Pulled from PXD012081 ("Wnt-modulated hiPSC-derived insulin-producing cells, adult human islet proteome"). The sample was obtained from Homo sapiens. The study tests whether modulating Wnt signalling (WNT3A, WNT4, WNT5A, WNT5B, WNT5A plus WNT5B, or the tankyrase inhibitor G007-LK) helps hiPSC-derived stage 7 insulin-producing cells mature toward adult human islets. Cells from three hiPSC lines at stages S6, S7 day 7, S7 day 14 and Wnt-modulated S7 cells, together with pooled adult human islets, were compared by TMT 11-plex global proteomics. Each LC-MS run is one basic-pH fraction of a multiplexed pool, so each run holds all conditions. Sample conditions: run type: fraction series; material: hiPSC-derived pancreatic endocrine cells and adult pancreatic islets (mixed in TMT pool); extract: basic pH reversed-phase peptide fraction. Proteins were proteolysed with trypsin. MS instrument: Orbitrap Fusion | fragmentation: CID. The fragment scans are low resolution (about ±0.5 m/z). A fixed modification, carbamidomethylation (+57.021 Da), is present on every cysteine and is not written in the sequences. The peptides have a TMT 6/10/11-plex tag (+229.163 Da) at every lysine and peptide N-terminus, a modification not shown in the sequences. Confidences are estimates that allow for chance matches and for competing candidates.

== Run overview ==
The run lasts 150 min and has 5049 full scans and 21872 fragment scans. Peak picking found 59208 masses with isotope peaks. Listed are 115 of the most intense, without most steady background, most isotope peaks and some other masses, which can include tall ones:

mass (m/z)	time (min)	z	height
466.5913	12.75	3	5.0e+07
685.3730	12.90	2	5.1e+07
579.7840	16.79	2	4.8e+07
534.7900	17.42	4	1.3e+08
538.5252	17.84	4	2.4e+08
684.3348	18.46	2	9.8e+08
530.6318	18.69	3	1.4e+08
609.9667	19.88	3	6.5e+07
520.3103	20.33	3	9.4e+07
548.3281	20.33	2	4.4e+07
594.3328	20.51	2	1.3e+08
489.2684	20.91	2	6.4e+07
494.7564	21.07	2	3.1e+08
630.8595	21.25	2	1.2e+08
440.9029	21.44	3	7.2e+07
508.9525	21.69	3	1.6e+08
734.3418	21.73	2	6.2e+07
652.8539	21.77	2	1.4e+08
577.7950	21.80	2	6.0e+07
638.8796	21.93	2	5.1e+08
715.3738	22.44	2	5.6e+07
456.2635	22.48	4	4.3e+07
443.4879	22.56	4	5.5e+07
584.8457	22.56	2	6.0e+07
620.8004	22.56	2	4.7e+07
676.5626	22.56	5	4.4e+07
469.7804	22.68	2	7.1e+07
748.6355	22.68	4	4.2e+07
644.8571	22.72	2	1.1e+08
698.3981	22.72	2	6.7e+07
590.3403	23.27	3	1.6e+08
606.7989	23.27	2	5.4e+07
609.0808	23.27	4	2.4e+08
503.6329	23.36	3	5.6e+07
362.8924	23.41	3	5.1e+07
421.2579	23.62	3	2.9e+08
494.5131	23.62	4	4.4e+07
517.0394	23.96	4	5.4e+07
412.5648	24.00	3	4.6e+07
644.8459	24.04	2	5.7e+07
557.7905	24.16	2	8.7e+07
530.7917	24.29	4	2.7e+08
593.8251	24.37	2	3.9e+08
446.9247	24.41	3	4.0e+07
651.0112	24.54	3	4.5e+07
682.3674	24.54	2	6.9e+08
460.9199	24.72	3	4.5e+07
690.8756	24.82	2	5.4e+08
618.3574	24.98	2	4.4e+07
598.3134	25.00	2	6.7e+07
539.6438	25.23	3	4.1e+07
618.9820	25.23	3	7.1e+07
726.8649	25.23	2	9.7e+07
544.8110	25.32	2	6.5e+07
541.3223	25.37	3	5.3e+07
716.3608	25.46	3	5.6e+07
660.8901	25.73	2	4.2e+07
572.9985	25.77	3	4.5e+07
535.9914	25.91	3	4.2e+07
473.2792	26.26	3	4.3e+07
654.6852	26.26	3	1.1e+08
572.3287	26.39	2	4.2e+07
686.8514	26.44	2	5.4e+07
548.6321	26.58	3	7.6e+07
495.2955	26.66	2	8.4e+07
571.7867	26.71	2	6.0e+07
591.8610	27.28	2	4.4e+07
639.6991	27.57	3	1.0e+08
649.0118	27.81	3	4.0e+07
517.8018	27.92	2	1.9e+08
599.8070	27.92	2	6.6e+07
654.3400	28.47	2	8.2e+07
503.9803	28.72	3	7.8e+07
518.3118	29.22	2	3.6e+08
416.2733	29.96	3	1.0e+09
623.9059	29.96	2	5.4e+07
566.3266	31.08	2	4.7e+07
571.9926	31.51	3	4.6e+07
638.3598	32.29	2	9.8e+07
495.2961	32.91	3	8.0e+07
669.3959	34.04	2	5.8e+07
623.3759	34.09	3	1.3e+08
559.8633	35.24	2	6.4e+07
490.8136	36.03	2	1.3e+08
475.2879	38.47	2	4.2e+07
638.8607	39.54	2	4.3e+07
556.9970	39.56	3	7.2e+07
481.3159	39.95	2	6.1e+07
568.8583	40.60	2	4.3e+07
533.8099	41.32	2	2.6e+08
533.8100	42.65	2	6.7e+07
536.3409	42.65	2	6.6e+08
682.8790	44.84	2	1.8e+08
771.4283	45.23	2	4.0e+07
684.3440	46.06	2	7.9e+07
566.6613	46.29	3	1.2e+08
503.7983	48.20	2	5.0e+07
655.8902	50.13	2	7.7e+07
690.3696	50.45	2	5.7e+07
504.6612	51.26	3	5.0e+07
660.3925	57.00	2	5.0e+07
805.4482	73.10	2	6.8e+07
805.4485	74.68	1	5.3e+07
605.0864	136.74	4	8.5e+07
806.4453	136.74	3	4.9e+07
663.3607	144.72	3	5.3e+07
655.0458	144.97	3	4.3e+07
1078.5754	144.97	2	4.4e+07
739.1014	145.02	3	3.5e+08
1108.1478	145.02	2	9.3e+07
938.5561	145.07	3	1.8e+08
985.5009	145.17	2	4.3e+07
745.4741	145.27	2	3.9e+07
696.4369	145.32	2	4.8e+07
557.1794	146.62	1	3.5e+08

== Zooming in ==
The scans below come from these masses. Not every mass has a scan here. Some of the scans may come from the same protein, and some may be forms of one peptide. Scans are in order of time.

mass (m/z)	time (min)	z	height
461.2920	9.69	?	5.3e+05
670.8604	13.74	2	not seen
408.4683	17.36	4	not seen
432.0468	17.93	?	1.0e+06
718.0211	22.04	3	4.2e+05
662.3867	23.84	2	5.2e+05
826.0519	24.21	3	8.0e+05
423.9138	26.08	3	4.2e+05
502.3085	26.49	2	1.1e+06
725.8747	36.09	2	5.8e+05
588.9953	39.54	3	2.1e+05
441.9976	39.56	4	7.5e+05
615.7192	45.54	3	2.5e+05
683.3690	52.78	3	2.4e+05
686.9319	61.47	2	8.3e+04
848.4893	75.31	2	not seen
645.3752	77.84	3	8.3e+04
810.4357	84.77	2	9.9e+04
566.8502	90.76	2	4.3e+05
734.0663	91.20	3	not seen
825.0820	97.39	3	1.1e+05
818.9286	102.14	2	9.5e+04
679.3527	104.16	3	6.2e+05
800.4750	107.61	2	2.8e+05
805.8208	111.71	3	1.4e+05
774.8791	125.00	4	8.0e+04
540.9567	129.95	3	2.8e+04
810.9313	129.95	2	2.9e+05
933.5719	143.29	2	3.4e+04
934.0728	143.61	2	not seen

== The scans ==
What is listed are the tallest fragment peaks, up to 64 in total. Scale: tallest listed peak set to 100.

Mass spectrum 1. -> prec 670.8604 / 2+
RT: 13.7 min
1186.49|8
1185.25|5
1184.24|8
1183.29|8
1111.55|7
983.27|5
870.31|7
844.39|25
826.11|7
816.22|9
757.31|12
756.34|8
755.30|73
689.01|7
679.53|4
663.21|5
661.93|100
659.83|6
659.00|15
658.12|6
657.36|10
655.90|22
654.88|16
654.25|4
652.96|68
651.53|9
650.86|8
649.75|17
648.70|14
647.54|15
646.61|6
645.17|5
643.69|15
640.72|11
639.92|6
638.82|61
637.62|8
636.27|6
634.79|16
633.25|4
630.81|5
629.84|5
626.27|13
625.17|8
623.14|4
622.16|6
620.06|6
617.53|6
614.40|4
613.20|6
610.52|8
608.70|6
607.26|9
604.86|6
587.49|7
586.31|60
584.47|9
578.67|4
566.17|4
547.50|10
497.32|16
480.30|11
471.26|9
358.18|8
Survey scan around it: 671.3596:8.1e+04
Annotation: 497.32: y4, 584.47: y5, 755.30: y7, 870.31: y8, 358.18: b2, 471.26: b3, 586.31: b4, 757.31: b6, 844.39: b7, 480.30: y4-NH3, 566.17: y5-H2O, 625.17: b5-H2O, 661.93: parent-H2O 2+, 587.49: b4 isotope, 756.34: y7 isotope
Interpretation: GALDGNSPPQR, very high
Source protein: Hephaestin (HEPH, Q9BQS7)

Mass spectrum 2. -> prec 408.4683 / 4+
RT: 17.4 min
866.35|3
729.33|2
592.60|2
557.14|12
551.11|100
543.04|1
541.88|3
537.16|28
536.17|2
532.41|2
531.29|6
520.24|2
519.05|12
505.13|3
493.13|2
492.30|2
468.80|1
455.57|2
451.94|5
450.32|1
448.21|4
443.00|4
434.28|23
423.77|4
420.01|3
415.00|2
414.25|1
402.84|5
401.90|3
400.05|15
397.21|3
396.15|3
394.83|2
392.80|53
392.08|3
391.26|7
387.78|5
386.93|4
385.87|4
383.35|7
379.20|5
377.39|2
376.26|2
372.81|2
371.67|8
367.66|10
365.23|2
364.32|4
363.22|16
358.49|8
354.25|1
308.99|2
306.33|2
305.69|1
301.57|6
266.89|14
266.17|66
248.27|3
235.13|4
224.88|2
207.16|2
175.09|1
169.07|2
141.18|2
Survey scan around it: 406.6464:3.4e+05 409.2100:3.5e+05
Annotation: 306.33: y2, 363.22: y3, 434.28: y4, 531.29: y5, 266.17: y5 2+, 383.35: y7 2+, 451.94: y8 2+, 557.14: y10 2+, 371.67: y10 3+, 448.21: b2, 551.11: b8 2+, 367.66: b8 3+, 400.05: b9 3+, 364.32: y3 isotope, 532.41: y5 isotope
Interpretation: AM[Oxidation]APLHPHPAGMR, very high
Source protein: Polymerase delta-interacting protein 3 (POLDIP3, Q9BY77)

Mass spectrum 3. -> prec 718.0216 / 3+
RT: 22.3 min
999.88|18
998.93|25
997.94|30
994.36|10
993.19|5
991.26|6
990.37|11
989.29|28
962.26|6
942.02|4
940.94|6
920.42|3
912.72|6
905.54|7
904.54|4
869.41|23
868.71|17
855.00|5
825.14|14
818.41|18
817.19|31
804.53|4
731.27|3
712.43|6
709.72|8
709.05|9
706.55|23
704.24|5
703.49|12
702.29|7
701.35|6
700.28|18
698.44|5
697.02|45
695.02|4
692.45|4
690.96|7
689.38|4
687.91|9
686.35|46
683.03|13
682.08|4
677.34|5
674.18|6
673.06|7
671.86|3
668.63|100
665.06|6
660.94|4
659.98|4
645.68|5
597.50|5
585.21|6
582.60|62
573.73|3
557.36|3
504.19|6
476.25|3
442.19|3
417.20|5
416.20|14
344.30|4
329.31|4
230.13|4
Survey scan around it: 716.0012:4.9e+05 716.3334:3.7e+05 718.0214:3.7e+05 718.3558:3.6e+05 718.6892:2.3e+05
Annotation: 416.20: y4, 582.60: y8 2+, 668.63: y10 2+, 825.14: y13 2+, 344.30: b1, 504.19: b2, 702.29: b4, 817.19: b5, 989.29: b7, 804.53: b10 2+, 869.41: b11 2+, 940.94: b13 2+, 476.25: a2, 417.20: y4 isotope, 990.37: b7 isotope
Interpretation: NCPTN[Deamidated]GDKNFESGPR, high
Source protein: E3 ubiquitin-protein ligase RBBP6 (RBBP6, Q7Z6E9)

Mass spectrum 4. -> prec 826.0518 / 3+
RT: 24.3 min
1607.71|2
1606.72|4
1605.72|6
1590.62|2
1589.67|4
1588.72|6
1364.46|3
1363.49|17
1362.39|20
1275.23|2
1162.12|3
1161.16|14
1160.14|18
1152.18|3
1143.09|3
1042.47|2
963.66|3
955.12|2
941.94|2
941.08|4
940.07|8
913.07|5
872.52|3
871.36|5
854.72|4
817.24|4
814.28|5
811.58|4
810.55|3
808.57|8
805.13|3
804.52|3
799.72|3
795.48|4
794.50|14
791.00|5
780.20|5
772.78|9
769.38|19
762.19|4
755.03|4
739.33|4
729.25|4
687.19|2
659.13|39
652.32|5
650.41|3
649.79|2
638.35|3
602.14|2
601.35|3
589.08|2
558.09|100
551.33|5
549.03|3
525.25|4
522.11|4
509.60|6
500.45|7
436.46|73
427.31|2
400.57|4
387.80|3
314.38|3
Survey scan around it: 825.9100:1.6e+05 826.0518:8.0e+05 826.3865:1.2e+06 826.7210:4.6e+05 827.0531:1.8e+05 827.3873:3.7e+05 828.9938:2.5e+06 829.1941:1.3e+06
Annotation: 652.32: y6, 780.20: y7, 1160.14: y10, 1275.23: y11, 1362.39: y12, 871.36: b6, 436.46: b6 2+, 558.09: b8 2+, 601.35: b9 2+, 659.13: b10 2+, 687.19: b11 2+, 913.07: b14 2+, 1042.47: b17 2+, 762.19: y7-H2O, 525.25: b3-NH3, 794.50: y14-H2O 2+ or y14-NH3 2+, 872.52: b6 isotope, 1161.16: y10 isotope, 1363.49: y12 isotope
Interpretation: RGVITDQN[Deamidated]SDGYCQTGTMSR, high
Source protein: Desmoplakin (DSP, P15924)

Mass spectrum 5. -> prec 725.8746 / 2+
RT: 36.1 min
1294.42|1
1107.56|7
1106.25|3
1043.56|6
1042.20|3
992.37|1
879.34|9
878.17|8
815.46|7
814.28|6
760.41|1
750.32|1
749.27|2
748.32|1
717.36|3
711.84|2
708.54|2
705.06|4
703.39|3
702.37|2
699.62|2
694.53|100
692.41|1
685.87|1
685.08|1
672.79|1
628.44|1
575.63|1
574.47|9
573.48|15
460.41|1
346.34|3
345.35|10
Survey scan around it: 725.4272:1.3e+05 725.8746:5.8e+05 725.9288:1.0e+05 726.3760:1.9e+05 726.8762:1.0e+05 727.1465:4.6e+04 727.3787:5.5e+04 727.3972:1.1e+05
Annotation: 460.41: y4, 345.35: y3 or b1
Interpretation: DAM[Oxidation]ITVDDGIR, moderate
Source protein: Epidermal growth factor receptor kinase substrate 8 (EPS8, Q12929), if the peptide is right

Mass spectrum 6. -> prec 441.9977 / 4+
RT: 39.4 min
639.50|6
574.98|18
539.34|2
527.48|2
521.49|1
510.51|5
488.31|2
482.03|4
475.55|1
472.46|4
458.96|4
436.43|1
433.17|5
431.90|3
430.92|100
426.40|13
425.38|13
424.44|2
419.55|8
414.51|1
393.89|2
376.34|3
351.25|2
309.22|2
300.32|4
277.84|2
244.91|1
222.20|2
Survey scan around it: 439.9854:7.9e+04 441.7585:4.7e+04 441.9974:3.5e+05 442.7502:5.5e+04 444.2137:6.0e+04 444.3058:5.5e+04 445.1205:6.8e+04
Annotation: 376.34: y1, 574.98: b9 2+
Interpretation: GQGQSVQM[Oxidation]SGAIK, very high
Source protein: TBC1 domain family member 5 (TBC1D5, Q92609)

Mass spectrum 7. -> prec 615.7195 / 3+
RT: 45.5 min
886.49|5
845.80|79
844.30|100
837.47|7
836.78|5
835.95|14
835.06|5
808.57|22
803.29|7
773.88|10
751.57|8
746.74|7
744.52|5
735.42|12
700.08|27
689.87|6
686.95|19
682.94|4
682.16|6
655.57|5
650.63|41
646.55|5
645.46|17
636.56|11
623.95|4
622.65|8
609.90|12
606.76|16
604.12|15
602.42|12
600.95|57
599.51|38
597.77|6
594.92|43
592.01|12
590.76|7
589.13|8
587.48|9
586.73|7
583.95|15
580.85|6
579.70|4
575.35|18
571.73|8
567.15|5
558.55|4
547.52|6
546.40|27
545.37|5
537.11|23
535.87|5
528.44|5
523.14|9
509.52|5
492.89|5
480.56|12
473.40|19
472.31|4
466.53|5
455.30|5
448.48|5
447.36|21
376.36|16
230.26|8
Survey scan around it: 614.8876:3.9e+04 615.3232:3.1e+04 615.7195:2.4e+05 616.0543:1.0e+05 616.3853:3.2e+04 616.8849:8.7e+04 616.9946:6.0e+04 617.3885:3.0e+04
Annotation: 376.36: y1, 447.36: y2, 546.40: y3, 645.46: y4, 622.65: y7 2+, 686.95: y8 2+, 751.57: y9 2+, 473.40: b2, 602.42: b3, 480.56: b4 2+, 537.11: b5 2+, 600.95: b6 2+, 650.63: b7 2+, 700.08: b8 2+, 735.42: b9 2+, 455.30: b2-H2O, 592.01: b6-H2O 2+, 609.90: parent-H2O 3+, 448.48: y2 isotope, 547.52: y3 isotope, 646.55: y4 isotope
Interpretation: NEEKLQVVAK, very high
Source protein: Inactive hydroxysteroid dehydrogenase-like protein 1 (HSDL1, Q3SXM5)

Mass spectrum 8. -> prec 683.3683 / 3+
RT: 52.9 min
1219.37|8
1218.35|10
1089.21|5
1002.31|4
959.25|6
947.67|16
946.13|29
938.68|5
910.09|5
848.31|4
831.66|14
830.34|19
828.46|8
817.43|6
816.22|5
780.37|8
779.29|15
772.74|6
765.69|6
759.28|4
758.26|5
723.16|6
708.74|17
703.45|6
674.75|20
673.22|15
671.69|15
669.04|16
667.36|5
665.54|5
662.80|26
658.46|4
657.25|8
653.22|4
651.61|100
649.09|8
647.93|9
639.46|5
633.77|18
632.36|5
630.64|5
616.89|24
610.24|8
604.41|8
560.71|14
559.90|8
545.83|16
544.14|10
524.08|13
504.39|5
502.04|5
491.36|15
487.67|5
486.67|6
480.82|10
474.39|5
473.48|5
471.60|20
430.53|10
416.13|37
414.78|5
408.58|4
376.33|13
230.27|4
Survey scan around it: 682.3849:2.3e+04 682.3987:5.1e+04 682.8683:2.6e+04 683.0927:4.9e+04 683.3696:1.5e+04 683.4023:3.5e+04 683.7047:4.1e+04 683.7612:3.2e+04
Annotation: 376.33: y1, 491.36: y2, 604.41: y3, 830.34: y5, 416.13: y5 2+, 1002.31: y7, 544.14: b3, 959.25: b7, 524.08: b8 2+, 1218.35: b10, 779.29: b13 2+, 1219.37: b10 isotope
Interpretation: NTVSQSISGDPEIDK, very high
Source protein: Eukaryotic translation initiation factor 2A (EIF2A, Q9BY44)

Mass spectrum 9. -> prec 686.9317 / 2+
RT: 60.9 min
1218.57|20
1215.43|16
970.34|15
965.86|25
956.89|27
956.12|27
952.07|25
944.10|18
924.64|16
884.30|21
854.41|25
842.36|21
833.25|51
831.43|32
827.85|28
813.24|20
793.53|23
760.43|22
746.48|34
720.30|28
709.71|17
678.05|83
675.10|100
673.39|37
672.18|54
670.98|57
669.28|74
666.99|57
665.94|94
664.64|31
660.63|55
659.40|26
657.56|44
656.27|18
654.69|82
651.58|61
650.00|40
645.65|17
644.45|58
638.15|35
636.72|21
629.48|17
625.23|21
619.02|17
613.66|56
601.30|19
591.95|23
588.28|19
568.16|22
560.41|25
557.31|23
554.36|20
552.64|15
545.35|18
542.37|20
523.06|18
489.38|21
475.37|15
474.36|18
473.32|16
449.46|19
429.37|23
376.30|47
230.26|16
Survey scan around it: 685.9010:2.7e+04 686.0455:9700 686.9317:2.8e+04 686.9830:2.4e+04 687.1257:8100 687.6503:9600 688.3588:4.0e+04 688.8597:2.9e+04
Annotation: 376.30: y1, 489.38: y2, 560.41: y3, 760.43: y5, 831.43: y6, 429.37: b2, 542.37: b3, 613.66: b4, 678.05: parent-H2O 2+
Interpretation: AQLAAEALK, very high
Source protein: Protein FAM193B (FAM193B, Q96PV7)

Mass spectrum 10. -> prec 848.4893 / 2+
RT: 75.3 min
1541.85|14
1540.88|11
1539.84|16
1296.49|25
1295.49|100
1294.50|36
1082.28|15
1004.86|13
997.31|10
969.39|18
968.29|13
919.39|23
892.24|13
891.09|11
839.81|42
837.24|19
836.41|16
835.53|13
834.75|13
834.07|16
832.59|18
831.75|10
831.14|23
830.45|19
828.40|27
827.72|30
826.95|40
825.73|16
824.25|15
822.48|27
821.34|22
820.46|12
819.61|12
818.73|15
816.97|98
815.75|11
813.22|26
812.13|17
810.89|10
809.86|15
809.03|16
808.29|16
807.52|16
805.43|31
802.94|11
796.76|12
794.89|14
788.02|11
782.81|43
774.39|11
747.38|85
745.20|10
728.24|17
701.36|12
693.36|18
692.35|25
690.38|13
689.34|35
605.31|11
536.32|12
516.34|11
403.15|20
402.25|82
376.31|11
Annotation: 376.31: y1, 605.31: y3, 692.35: y4, 805.43: y5, 968.29: y6, 1294.50: y9, 402.25: b2, 516.34: b3, 728.24: b5, 839.81: parent-H2O 2+, 403.15: b2 isotope
Interpretation: GN[Deamidated]NVLYISTQK, high or GNN[Deamidated]VLYISTQK, very low
Source protein: U6 snRNA-associated Sm-like protein LSm6 (LSM6, P62312)

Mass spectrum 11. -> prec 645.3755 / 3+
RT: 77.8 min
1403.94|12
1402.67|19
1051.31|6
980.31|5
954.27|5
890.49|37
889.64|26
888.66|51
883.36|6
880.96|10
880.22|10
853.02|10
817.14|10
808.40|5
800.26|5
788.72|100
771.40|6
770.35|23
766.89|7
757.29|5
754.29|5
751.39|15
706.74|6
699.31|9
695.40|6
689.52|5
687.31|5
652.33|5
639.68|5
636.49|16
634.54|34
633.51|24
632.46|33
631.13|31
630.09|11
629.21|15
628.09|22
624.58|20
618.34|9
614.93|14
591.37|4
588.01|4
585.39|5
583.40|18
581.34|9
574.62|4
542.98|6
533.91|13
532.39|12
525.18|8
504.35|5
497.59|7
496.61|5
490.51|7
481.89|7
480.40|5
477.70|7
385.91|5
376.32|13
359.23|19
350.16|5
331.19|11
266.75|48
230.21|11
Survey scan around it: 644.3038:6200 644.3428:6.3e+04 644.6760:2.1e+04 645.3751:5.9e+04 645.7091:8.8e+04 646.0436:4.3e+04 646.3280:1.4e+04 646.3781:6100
Annotation: 532.39: y2, 266.75: y2 2+, 618.34: y9 2+, 689.52: y11 2+, 788.72: y13 2+, 359.23: b1, 628.09: b4, 699.31: b5, 770.35: b6, 883.36: b7, 477.70: b8 2+, 588.01: b10 2+, 1402.67: b12, 880.22: b13 2+, 331.19: a1, 771.40: b6 isotope
Interpretation: EPTAAAIAYGLDKR, very high
Source protein: Endoplasmic reticulum chaperone BiP (HSPA5, P11021)

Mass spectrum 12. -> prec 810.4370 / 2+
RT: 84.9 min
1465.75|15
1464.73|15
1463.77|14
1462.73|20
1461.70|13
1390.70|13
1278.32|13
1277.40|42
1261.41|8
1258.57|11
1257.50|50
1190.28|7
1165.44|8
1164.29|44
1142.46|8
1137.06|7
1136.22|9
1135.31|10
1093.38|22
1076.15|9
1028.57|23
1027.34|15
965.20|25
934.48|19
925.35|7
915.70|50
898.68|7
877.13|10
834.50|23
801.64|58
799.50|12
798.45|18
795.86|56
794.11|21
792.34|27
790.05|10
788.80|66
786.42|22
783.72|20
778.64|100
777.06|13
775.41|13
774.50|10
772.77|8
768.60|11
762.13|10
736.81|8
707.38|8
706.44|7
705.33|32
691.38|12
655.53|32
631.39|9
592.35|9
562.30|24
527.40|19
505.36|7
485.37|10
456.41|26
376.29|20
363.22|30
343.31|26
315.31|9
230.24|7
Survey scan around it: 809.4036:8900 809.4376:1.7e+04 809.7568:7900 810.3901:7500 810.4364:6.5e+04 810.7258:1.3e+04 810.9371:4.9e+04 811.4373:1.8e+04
Annotation: 363.22: y3, 592.35: y5, 705.33: y6, 834.50: y7, 965.20: y8, 1093.38: y9, 1164.29: y10, 1277.40: y11, 343.31: b1, 456.41: b2, 527.40: b3, 655.53: b4, 786.42: b5, 915.70: b6, 1028.57: b7, 1142.46: b8, 1257.50: b9, 768.60: b5-H2O, 898.68: b6-NH3, 315.31: a1, 801.64: parent-H2O 2+, 706.44: y6 isotope, 1165.44: y10 isotope, 1258.57: b9 isotope, 1278.32: y11 isotope
Interpretation: LLAQMEINDSTR, very high
Source protein: Neurobeachin (NBEA, Q8NFP9)

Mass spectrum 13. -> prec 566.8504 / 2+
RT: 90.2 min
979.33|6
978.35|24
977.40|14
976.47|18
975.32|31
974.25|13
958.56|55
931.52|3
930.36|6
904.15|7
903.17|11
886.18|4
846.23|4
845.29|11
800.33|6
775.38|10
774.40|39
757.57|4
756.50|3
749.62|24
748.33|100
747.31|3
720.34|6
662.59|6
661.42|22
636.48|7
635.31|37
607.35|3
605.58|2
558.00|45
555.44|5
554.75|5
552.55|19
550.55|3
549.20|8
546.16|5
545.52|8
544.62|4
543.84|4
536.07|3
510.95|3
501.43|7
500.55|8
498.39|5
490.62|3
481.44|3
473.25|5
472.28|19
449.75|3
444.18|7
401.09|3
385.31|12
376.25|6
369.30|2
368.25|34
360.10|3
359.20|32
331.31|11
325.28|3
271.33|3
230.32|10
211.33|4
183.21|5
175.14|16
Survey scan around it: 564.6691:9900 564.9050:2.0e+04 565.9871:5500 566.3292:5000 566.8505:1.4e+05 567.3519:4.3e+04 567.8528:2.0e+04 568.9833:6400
Annotation: 175.14: y1, 385.31: y3, 498.39: y4, 661.42: y5, 774.40: y6, 359.20: b1, 472.28: b2, 635.31: b3, 748.33: b4, 958.56: b6, 368.25: y3-NH3, 756.50: y6-H2O, 607.35: a3, 331.31: y5 2+ or a1, 558.00: parent-H2O 2+, 360.10: b1 isotope, 369.30: y3-NH3 isotope, 473.25: b2 isotope, 636.48: b3 isotope, 662.59: y5 isotope, 775.38: y6 isotope
Interpretation: EIYLPIR, very high
Source protein: Inactive hydroxysteroid dehydrogenase-like protein 1 (HSDL1, Q3SXM5)

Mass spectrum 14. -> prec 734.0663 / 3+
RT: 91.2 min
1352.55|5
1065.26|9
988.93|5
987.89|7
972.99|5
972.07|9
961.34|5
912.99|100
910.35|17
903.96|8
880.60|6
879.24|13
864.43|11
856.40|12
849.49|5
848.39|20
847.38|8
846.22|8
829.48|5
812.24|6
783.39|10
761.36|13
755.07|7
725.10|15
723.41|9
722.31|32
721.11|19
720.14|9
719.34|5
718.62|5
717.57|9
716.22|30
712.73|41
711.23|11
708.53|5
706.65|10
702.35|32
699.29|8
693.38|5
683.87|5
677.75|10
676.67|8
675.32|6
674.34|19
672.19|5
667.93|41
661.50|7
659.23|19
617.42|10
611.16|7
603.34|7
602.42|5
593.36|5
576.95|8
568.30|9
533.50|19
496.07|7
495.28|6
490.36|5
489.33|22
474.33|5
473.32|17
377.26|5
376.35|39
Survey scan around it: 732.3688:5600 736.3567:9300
Annotation: 376.35: y1, 489.33: y2, 617.42: y3, 674.34: y4, 761.36: y5, 848.39: y6, 961.34: y7, 568.30: y9 2+, 661.50: y11 2+, 593.36: b3, 721.11: b4, 879.24: b6, 1065.26: b8, 533.50: b8 2+, 576.95: b9 2+, 1352.55: b11, 676.67: b11 2+, 720.14: b12 2+, 856.40: b15 2+, 912.99: b16 2+, 611.16: b10-H2O 2+, 667.93: b11-H2O 2+, 711.23: b12-H2O 2+, 783.39: b14-H2O 2+, 903.96: b16-H2O 2+, 377.26: y1 isotope, 490.36: y2 isotope, 675.32: y4 isotope, 849.49: y6 isotope
Interpretation: YSLQSAN[Deamidated]ASSLSSGQLK, moderate or YSLQ[Deamidated]SANASSLSSGQLK, very low
Source protein: Activity-dependent neuroprotector homeobox protein (ADNP, Q9H2P0)

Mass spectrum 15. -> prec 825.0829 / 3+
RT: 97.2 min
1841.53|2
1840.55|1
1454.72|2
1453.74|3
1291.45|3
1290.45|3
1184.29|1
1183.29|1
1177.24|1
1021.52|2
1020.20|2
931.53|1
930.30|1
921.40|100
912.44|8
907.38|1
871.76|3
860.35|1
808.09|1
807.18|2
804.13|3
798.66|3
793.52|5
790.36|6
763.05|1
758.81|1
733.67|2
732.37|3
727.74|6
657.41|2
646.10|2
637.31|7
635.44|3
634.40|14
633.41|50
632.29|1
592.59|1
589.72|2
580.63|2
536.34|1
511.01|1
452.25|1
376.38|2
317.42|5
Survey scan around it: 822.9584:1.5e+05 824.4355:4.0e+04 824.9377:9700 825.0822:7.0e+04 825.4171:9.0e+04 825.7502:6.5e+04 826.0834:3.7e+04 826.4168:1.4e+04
Annotation: 536.34: y2, 633.41: y3, 317.42: y3 2+, 732.37: y4, 657.41: b4, 646.10: b10 2+, 1453.74: b11, 921.40: b14 2+, 634.40: y3 isotope
Interpretation: VTNICSDGTLYCQVPCK, very high
Source protein: Tudor domain-containing protein 7 (TDRD7, Q8NHU6)

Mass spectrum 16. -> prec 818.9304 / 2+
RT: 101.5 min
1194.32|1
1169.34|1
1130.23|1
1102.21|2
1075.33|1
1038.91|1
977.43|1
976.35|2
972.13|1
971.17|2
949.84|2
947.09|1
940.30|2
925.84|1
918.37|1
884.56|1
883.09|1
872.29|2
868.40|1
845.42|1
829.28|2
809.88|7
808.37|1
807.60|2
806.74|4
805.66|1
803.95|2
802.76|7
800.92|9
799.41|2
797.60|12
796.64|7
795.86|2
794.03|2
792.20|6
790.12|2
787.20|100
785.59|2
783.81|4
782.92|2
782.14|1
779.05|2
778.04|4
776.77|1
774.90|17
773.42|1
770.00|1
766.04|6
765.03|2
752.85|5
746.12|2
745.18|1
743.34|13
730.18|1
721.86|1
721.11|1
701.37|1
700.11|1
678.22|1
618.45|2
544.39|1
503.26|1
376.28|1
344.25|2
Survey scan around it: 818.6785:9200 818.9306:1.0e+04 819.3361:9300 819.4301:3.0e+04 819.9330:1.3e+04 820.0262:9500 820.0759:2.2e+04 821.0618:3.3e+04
Annotation: 976.35: b6, 809.88: parent-H2O 2+, 977.43: b6 isotope
Interpretation: NVTWVM[Oxidation]VNLCR, high
Source protein: Importin subunit alpha-3 (KPNA4, O00629)

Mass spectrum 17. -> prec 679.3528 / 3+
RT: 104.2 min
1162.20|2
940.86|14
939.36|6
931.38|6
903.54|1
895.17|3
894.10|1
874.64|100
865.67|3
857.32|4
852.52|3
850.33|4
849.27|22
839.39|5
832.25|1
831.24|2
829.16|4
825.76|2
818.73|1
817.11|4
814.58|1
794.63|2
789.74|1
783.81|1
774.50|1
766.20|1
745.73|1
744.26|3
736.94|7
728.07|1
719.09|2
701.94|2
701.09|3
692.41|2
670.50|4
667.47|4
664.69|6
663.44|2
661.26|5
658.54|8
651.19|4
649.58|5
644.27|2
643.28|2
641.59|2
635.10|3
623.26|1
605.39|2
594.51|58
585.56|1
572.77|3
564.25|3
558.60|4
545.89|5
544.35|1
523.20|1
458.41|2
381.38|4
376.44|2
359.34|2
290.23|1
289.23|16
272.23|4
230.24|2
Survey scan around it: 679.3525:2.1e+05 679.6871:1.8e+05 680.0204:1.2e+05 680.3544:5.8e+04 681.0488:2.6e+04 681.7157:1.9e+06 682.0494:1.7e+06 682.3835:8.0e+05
Annotation: 289.23: y2, 564.25: y4, 849.27: y7, 839.39: y14 2+, 359.34: b1, 381.38: b4 2+, 594.51: b8 2+, 651.19: b9 2+, 736.94: b11 2+, 817.11: b12 2+, 272.23: y2-NH3, 874.64: b5 or b13 2+, 850.33: y7 isotope
Interpretation: EVFRLPTDLTACDNR, very high
Source protein: NudC domain-containing protein 1 (NUDCD1, Q96RS6)

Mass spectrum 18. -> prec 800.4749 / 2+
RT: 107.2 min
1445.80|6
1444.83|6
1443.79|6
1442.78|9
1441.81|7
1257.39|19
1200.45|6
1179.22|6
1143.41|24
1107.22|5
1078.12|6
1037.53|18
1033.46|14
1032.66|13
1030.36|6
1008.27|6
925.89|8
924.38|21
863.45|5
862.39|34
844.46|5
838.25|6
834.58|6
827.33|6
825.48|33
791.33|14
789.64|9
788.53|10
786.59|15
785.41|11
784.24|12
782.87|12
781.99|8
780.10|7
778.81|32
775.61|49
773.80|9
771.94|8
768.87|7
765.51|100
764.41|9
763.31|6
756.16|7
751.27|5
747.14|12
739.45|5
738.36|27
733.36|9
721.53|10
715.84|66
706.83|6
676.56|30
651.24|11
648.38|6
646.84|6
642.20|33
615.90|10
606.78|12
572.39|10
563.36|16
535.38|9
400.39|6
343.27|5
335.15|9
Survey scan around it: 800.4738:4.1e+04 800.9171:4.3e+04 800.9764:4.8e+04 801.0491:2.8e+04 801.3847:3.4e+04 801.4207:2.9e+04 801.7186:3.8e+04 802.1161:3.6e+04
Annotation: 738.36: y6, 825.48: y7, 924.38: y8, 1037.53: y9, 1200.45: y10, 1257.39: y11, 343.27: b1, 400.39: b2, 563.36: b3, 676.56: b4, 775.61: b5, 862.39: b6, 844.46: b6-H2O, 535.38: a3, 648.38: a4, 834.58: a6, 791.33: parent-H2O 2+, 739.45: y6 isotope, 863.45: b6 isotope
Interpretation: LGYLVSPPQQIR, very high
Source protein: E3 ubiquitin-protein ligase RBBP6 (RBBP6, Q7Z6E9)

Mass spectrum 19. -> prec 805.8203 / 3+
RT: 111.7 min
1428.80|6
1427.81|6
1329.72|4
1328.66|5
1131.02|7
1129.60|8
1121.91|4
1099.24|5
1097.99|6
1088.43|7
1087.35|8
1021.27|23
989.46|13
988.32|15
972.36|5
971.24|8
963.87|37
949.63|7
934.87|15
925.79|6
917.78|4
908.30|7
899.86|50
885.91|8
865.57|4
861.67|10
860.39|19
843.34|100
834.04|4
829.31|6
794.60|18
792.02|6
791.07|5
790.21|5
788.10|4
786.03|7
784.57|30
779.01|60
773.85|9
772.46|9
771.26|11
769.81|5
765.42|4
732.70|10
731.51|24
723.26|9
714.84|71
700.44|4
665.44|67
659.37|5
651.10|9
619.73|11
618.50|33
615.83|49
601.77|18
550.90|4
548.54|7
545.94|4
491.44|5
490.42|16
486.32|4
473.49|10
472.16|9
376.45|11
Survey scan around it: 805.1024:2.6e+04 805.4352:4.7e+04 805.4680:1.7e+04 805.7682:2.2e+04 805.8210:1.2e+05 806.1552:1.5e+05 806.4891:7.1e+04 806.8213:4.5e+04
Annotation: 376.45: y1, 490.42: y2, 618.50: y3, 731.51: y4, 860.39: y5, 472.16: b4 2+, 550.90: b6 2+, 615.83: b7 2+, 1427.81: b9, 714.84: b9 2+, 843.34: b11 2+, 899.86: b12 2+, 963.87: b13 2+, 473.49: y2-NH3, 834.04: b11-H2O 2+, 491.44: y2 isotope, 732.70: y4 isotope, 1428.80: b9 isotope
Interpretation: KIIEGTEVVQEIQNK, very high
Source protein: Phosphoinositide 3-kinase regulatory subunit 4 (PIK3R4, Q99570)

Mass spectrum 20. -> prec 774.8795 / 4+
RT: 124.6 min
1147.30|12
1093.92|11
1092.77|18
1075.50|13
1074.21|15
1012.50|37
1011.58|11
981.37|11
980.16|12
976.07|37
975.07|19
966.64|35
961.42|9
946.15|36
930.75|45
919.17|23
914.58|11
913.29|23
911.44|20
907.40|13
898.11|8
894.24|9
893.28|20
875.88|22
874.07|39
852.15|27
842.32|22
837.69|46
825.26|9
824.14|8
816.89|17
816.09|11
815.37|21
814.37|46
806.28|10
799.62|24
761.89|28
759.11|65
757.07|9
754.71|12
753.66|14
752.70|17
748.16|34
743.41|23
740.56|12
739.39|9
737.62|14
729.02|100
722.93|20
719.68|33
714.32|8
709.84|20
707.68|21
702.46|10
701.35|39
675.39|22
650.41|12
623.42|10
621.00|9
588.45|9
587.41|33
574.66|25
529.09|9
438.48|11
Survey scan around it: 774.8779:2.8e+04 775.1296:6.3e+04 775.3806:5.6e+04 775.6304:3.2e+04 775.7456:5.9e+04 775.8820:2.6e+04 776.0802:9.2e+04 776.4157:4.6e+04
Annotation: 587.41: y5, 701.35: y6, 814.37: y7, 913.29: y8, 874.07: y15 2+, 930.75: y16 2+, 1012.50: y17 2+, 650.41: b4, 911.44: b7, 919.17: b14 2+, 1092.77: b17 2+, 729.02: b17 3+, 837.69: b20 3+, 946.15: b23 3+, 966.64: b15-H2O 2+, 588.45: y5 isotope, 702.46: y6 isotope, 815.37: y7 isotope
Interpretation: FDSASSSYYLDM[Oxidation]HSLPHVINPVESR, very high
Source protein: GPI-anchor transamidase component PIGS (PIGS, Q96S52)

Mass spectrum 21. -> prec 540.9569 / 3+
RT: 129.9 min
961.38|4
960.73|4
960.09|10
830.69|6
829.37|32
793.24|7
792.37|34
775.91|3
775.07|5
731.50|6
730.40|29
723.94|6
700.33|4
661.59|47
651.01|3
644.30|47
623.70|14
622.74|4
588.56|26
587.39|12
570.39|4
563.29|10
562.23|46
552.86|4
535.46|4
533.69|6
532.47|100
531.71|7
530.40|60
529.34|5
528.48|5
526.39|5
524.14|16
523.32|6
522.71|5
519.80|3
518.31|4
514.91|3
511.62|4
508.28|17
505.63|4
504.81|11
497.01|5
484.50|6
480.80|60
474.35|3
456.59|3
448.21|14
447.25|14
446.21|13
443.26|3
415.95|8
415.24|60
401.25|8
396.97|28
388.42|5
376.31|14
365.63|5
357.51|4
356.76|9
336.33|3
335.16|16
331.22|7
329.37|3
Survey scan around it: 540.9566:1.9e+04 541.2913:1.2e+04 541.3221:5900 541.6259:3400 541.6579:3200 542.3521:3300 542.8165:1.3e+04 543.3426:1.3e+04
Annotation: 335.16: y2, 448.21: y3, 562.23: y4, 331.22: y5 2+, 792.37: y6, 396.97: y6 2+, 446.21: y7 2+, 443.26: b2, 730.40: b4, 829.37: b5, 480.80: b6 2+, 530.40: b7 2+, 587.39: b8 2+, 644.30: b9 2+, 723.94: b10 2+, 415.24: a2 or b5 2+, 563.29: y4 isotope, 731.50: b4 isotope, 793.24: y6 isotope
Interpretation: NVTWVMVNLCR, very high
Source protein: Importin subunit alpha-3 (KPNA4, O00629)

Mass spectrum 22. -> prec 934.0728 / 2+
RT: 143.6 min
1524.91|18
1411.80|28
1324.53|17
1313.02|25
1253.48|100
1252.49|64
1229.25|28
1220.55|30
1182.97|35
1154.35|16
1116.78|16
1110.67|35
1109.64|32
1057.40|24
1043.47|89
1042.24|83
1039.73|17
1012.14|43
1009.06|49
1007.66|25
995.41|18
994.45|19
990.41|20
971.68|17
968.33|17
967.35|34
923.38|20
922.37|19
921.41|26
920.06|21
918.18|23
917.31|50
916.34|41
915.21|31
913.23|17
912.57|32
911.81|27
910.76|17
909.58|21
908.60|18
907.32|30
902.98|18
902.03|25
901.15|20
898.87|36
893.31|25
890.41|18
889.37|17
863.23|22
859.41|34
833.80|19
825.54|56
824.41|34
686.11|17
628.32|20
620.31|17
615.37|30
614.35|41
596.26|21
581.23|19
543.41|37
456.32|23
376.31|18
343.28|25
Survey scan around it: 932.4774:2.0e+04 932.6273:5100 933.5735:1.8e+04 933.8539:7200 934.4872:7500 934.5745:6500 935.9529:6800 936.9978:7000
Annotation: 376.31: y1, 1042.24: y7, 1252.49: y9, 343.28: b1, 456.32: b2, 543.41: b3, 614.35: b4, 824.41: b6, 921.41: b7, 596.26: b4-H2O, 922.37: b7 isotope
Interpretation: IISAPLPPEELTK via the M+1 peak, low
Source protein: Phosphorylase b kinase regulatory subunit alpha, liver isoform (PHKA2, P46019), if the peptide is right

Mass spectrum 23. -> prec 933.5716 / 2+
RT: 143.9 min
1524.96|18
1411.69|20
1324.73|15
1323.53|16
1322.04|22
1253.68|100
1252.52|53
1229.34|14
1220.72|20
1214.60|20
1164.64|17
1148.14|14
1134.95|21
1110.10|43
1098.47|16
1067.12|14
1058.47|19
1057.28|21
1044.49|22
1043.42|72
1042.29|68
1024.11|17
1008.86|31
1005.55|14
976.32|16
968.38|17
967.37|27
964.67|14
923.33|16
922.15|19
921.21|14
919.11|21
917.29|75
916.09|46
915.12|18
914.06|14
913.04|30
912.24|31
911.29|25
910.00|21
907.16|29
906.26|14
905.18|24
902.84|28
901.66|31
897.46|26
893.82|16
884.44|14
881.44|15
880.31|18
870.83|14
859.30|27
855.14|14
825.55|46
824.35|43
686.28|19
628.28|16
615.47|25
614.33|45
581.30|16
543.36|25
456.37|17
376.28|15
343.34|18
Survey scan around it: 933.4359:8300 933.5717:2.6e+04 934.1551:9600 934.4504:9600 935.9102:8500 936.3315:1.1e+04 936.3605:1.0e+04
Annotation: 376.28: y1, 1042.29: y7, 1252.52: y9, 1323.53: y10, 343.34: b1, 456.37: b2, 543.36: b3, 614.33: b4, 824.35: b6, 1324.73: y10 isotope
Interpretation: IISAPLPPEELTK, very high
Source protein: Phosphorylase b kinase regulatory subunit alpha, liver isoform (PHKA2, P46019)

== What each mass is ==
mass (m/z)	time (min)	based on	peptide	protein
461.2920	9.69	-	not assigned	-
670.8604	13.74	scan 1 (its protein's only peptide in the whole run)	GALDGNSPPQR	HEPH (rests on one peptide)
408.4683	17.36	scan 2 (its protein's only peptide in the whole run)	AM[Oxidation]APLHPHPAGMR	POLDIP3 (rests on one peptide)
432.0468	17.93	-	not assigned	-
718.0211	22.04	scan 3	NCPTN[Deamidated]GDKNFESGPR	RBBP6
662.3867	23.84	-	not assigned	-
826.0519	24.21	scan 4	RGVITDQN[Deamidated]SDGYCQTGTMSR	DSP
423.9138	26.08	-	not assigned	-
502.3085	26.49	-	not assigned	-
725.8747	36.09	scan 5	DAM[Oxidation]ITVDDGIR (uncertain)	EPS8, if the peptide is right
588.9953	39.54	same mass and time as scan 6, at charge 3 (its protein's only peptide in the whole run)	GQGQSVQM[Oxidation]SGAIK	TBC1D5 (rests on one peptide)
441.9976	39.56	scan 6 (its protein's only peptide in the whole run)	GQGQSVQM[Oxidation]SGAIK	TBC1D5 (rests on one peptide)
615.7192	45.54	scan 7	NEEKLQVVAK	HSDL1
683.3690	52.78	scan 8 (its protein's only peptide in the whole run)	NTVSQSISGDPEIDK	EIF2A (rests on one peptide)
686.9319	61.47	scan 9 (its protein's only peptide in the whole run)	AQLAAEALK	FAM193B (rests on one peptide)
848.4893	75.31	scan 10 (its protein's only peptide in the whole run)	GN[Deamidated]NVLYISTQK (site uncertain)	LSM6 (rests on one peptide)
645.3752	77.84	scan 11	EPTAAAIAYGLDKR	HSPA5
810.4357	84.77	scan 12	LLAQMEINDSTR	NBEA
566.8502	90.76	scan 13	EIYLPIR	HSDL1
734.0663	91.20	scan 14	YSLQSAN[Deamidated]ASSLSSGQLK (site uncertain)	ADNP
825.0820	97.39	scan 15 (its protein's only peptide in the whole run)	VTNICSDGTLYCQVPCK	TDRD7 (rests on one peptide)
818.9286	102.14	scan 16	NVTWVM[Oxidation]VNLCR	KPNA4
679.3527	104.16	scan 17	EVFRLPTDLTACDNR	NUDCD1
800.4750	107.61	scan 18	LGYLVSPPQQIR	RBBP6
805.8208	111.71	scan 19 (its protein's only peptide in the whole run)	KIIEGTEVVQEIQNK	PIK3R4 (rests on one peptide)
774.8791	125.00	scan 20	FDSASSSYYLDM[Oxidation]HSLPHVINPVESR	PIGS
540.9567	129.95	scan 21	NVTWVMVNLCR	KPNA4
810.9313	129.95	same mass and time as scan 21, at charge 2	NVTWVMVNLCR	KPNA4
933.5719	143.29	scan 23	IISAPLPPEELTK	PHKA2
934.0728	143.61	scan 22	IISAPLPPEELTK via the M+1 peak (uncertain)	PHKA2, if the peptide is right

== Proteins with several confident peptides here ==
- Scans 3 and 18: 2 peptides of E3 ubiquitin-protein ligase RBBP6 (RBBP6, Q7Z6E9). These scans cover residues 173-187 and 511-522 of its 1792 residues.
- Scans 7 and 13: 2 peptides of Inactive hydroxysteroid dehydrogenase-like protein 1 (HSDL1, Q3SXM5). These scans cover residues 100-109 and 131-137 of its 330 residues.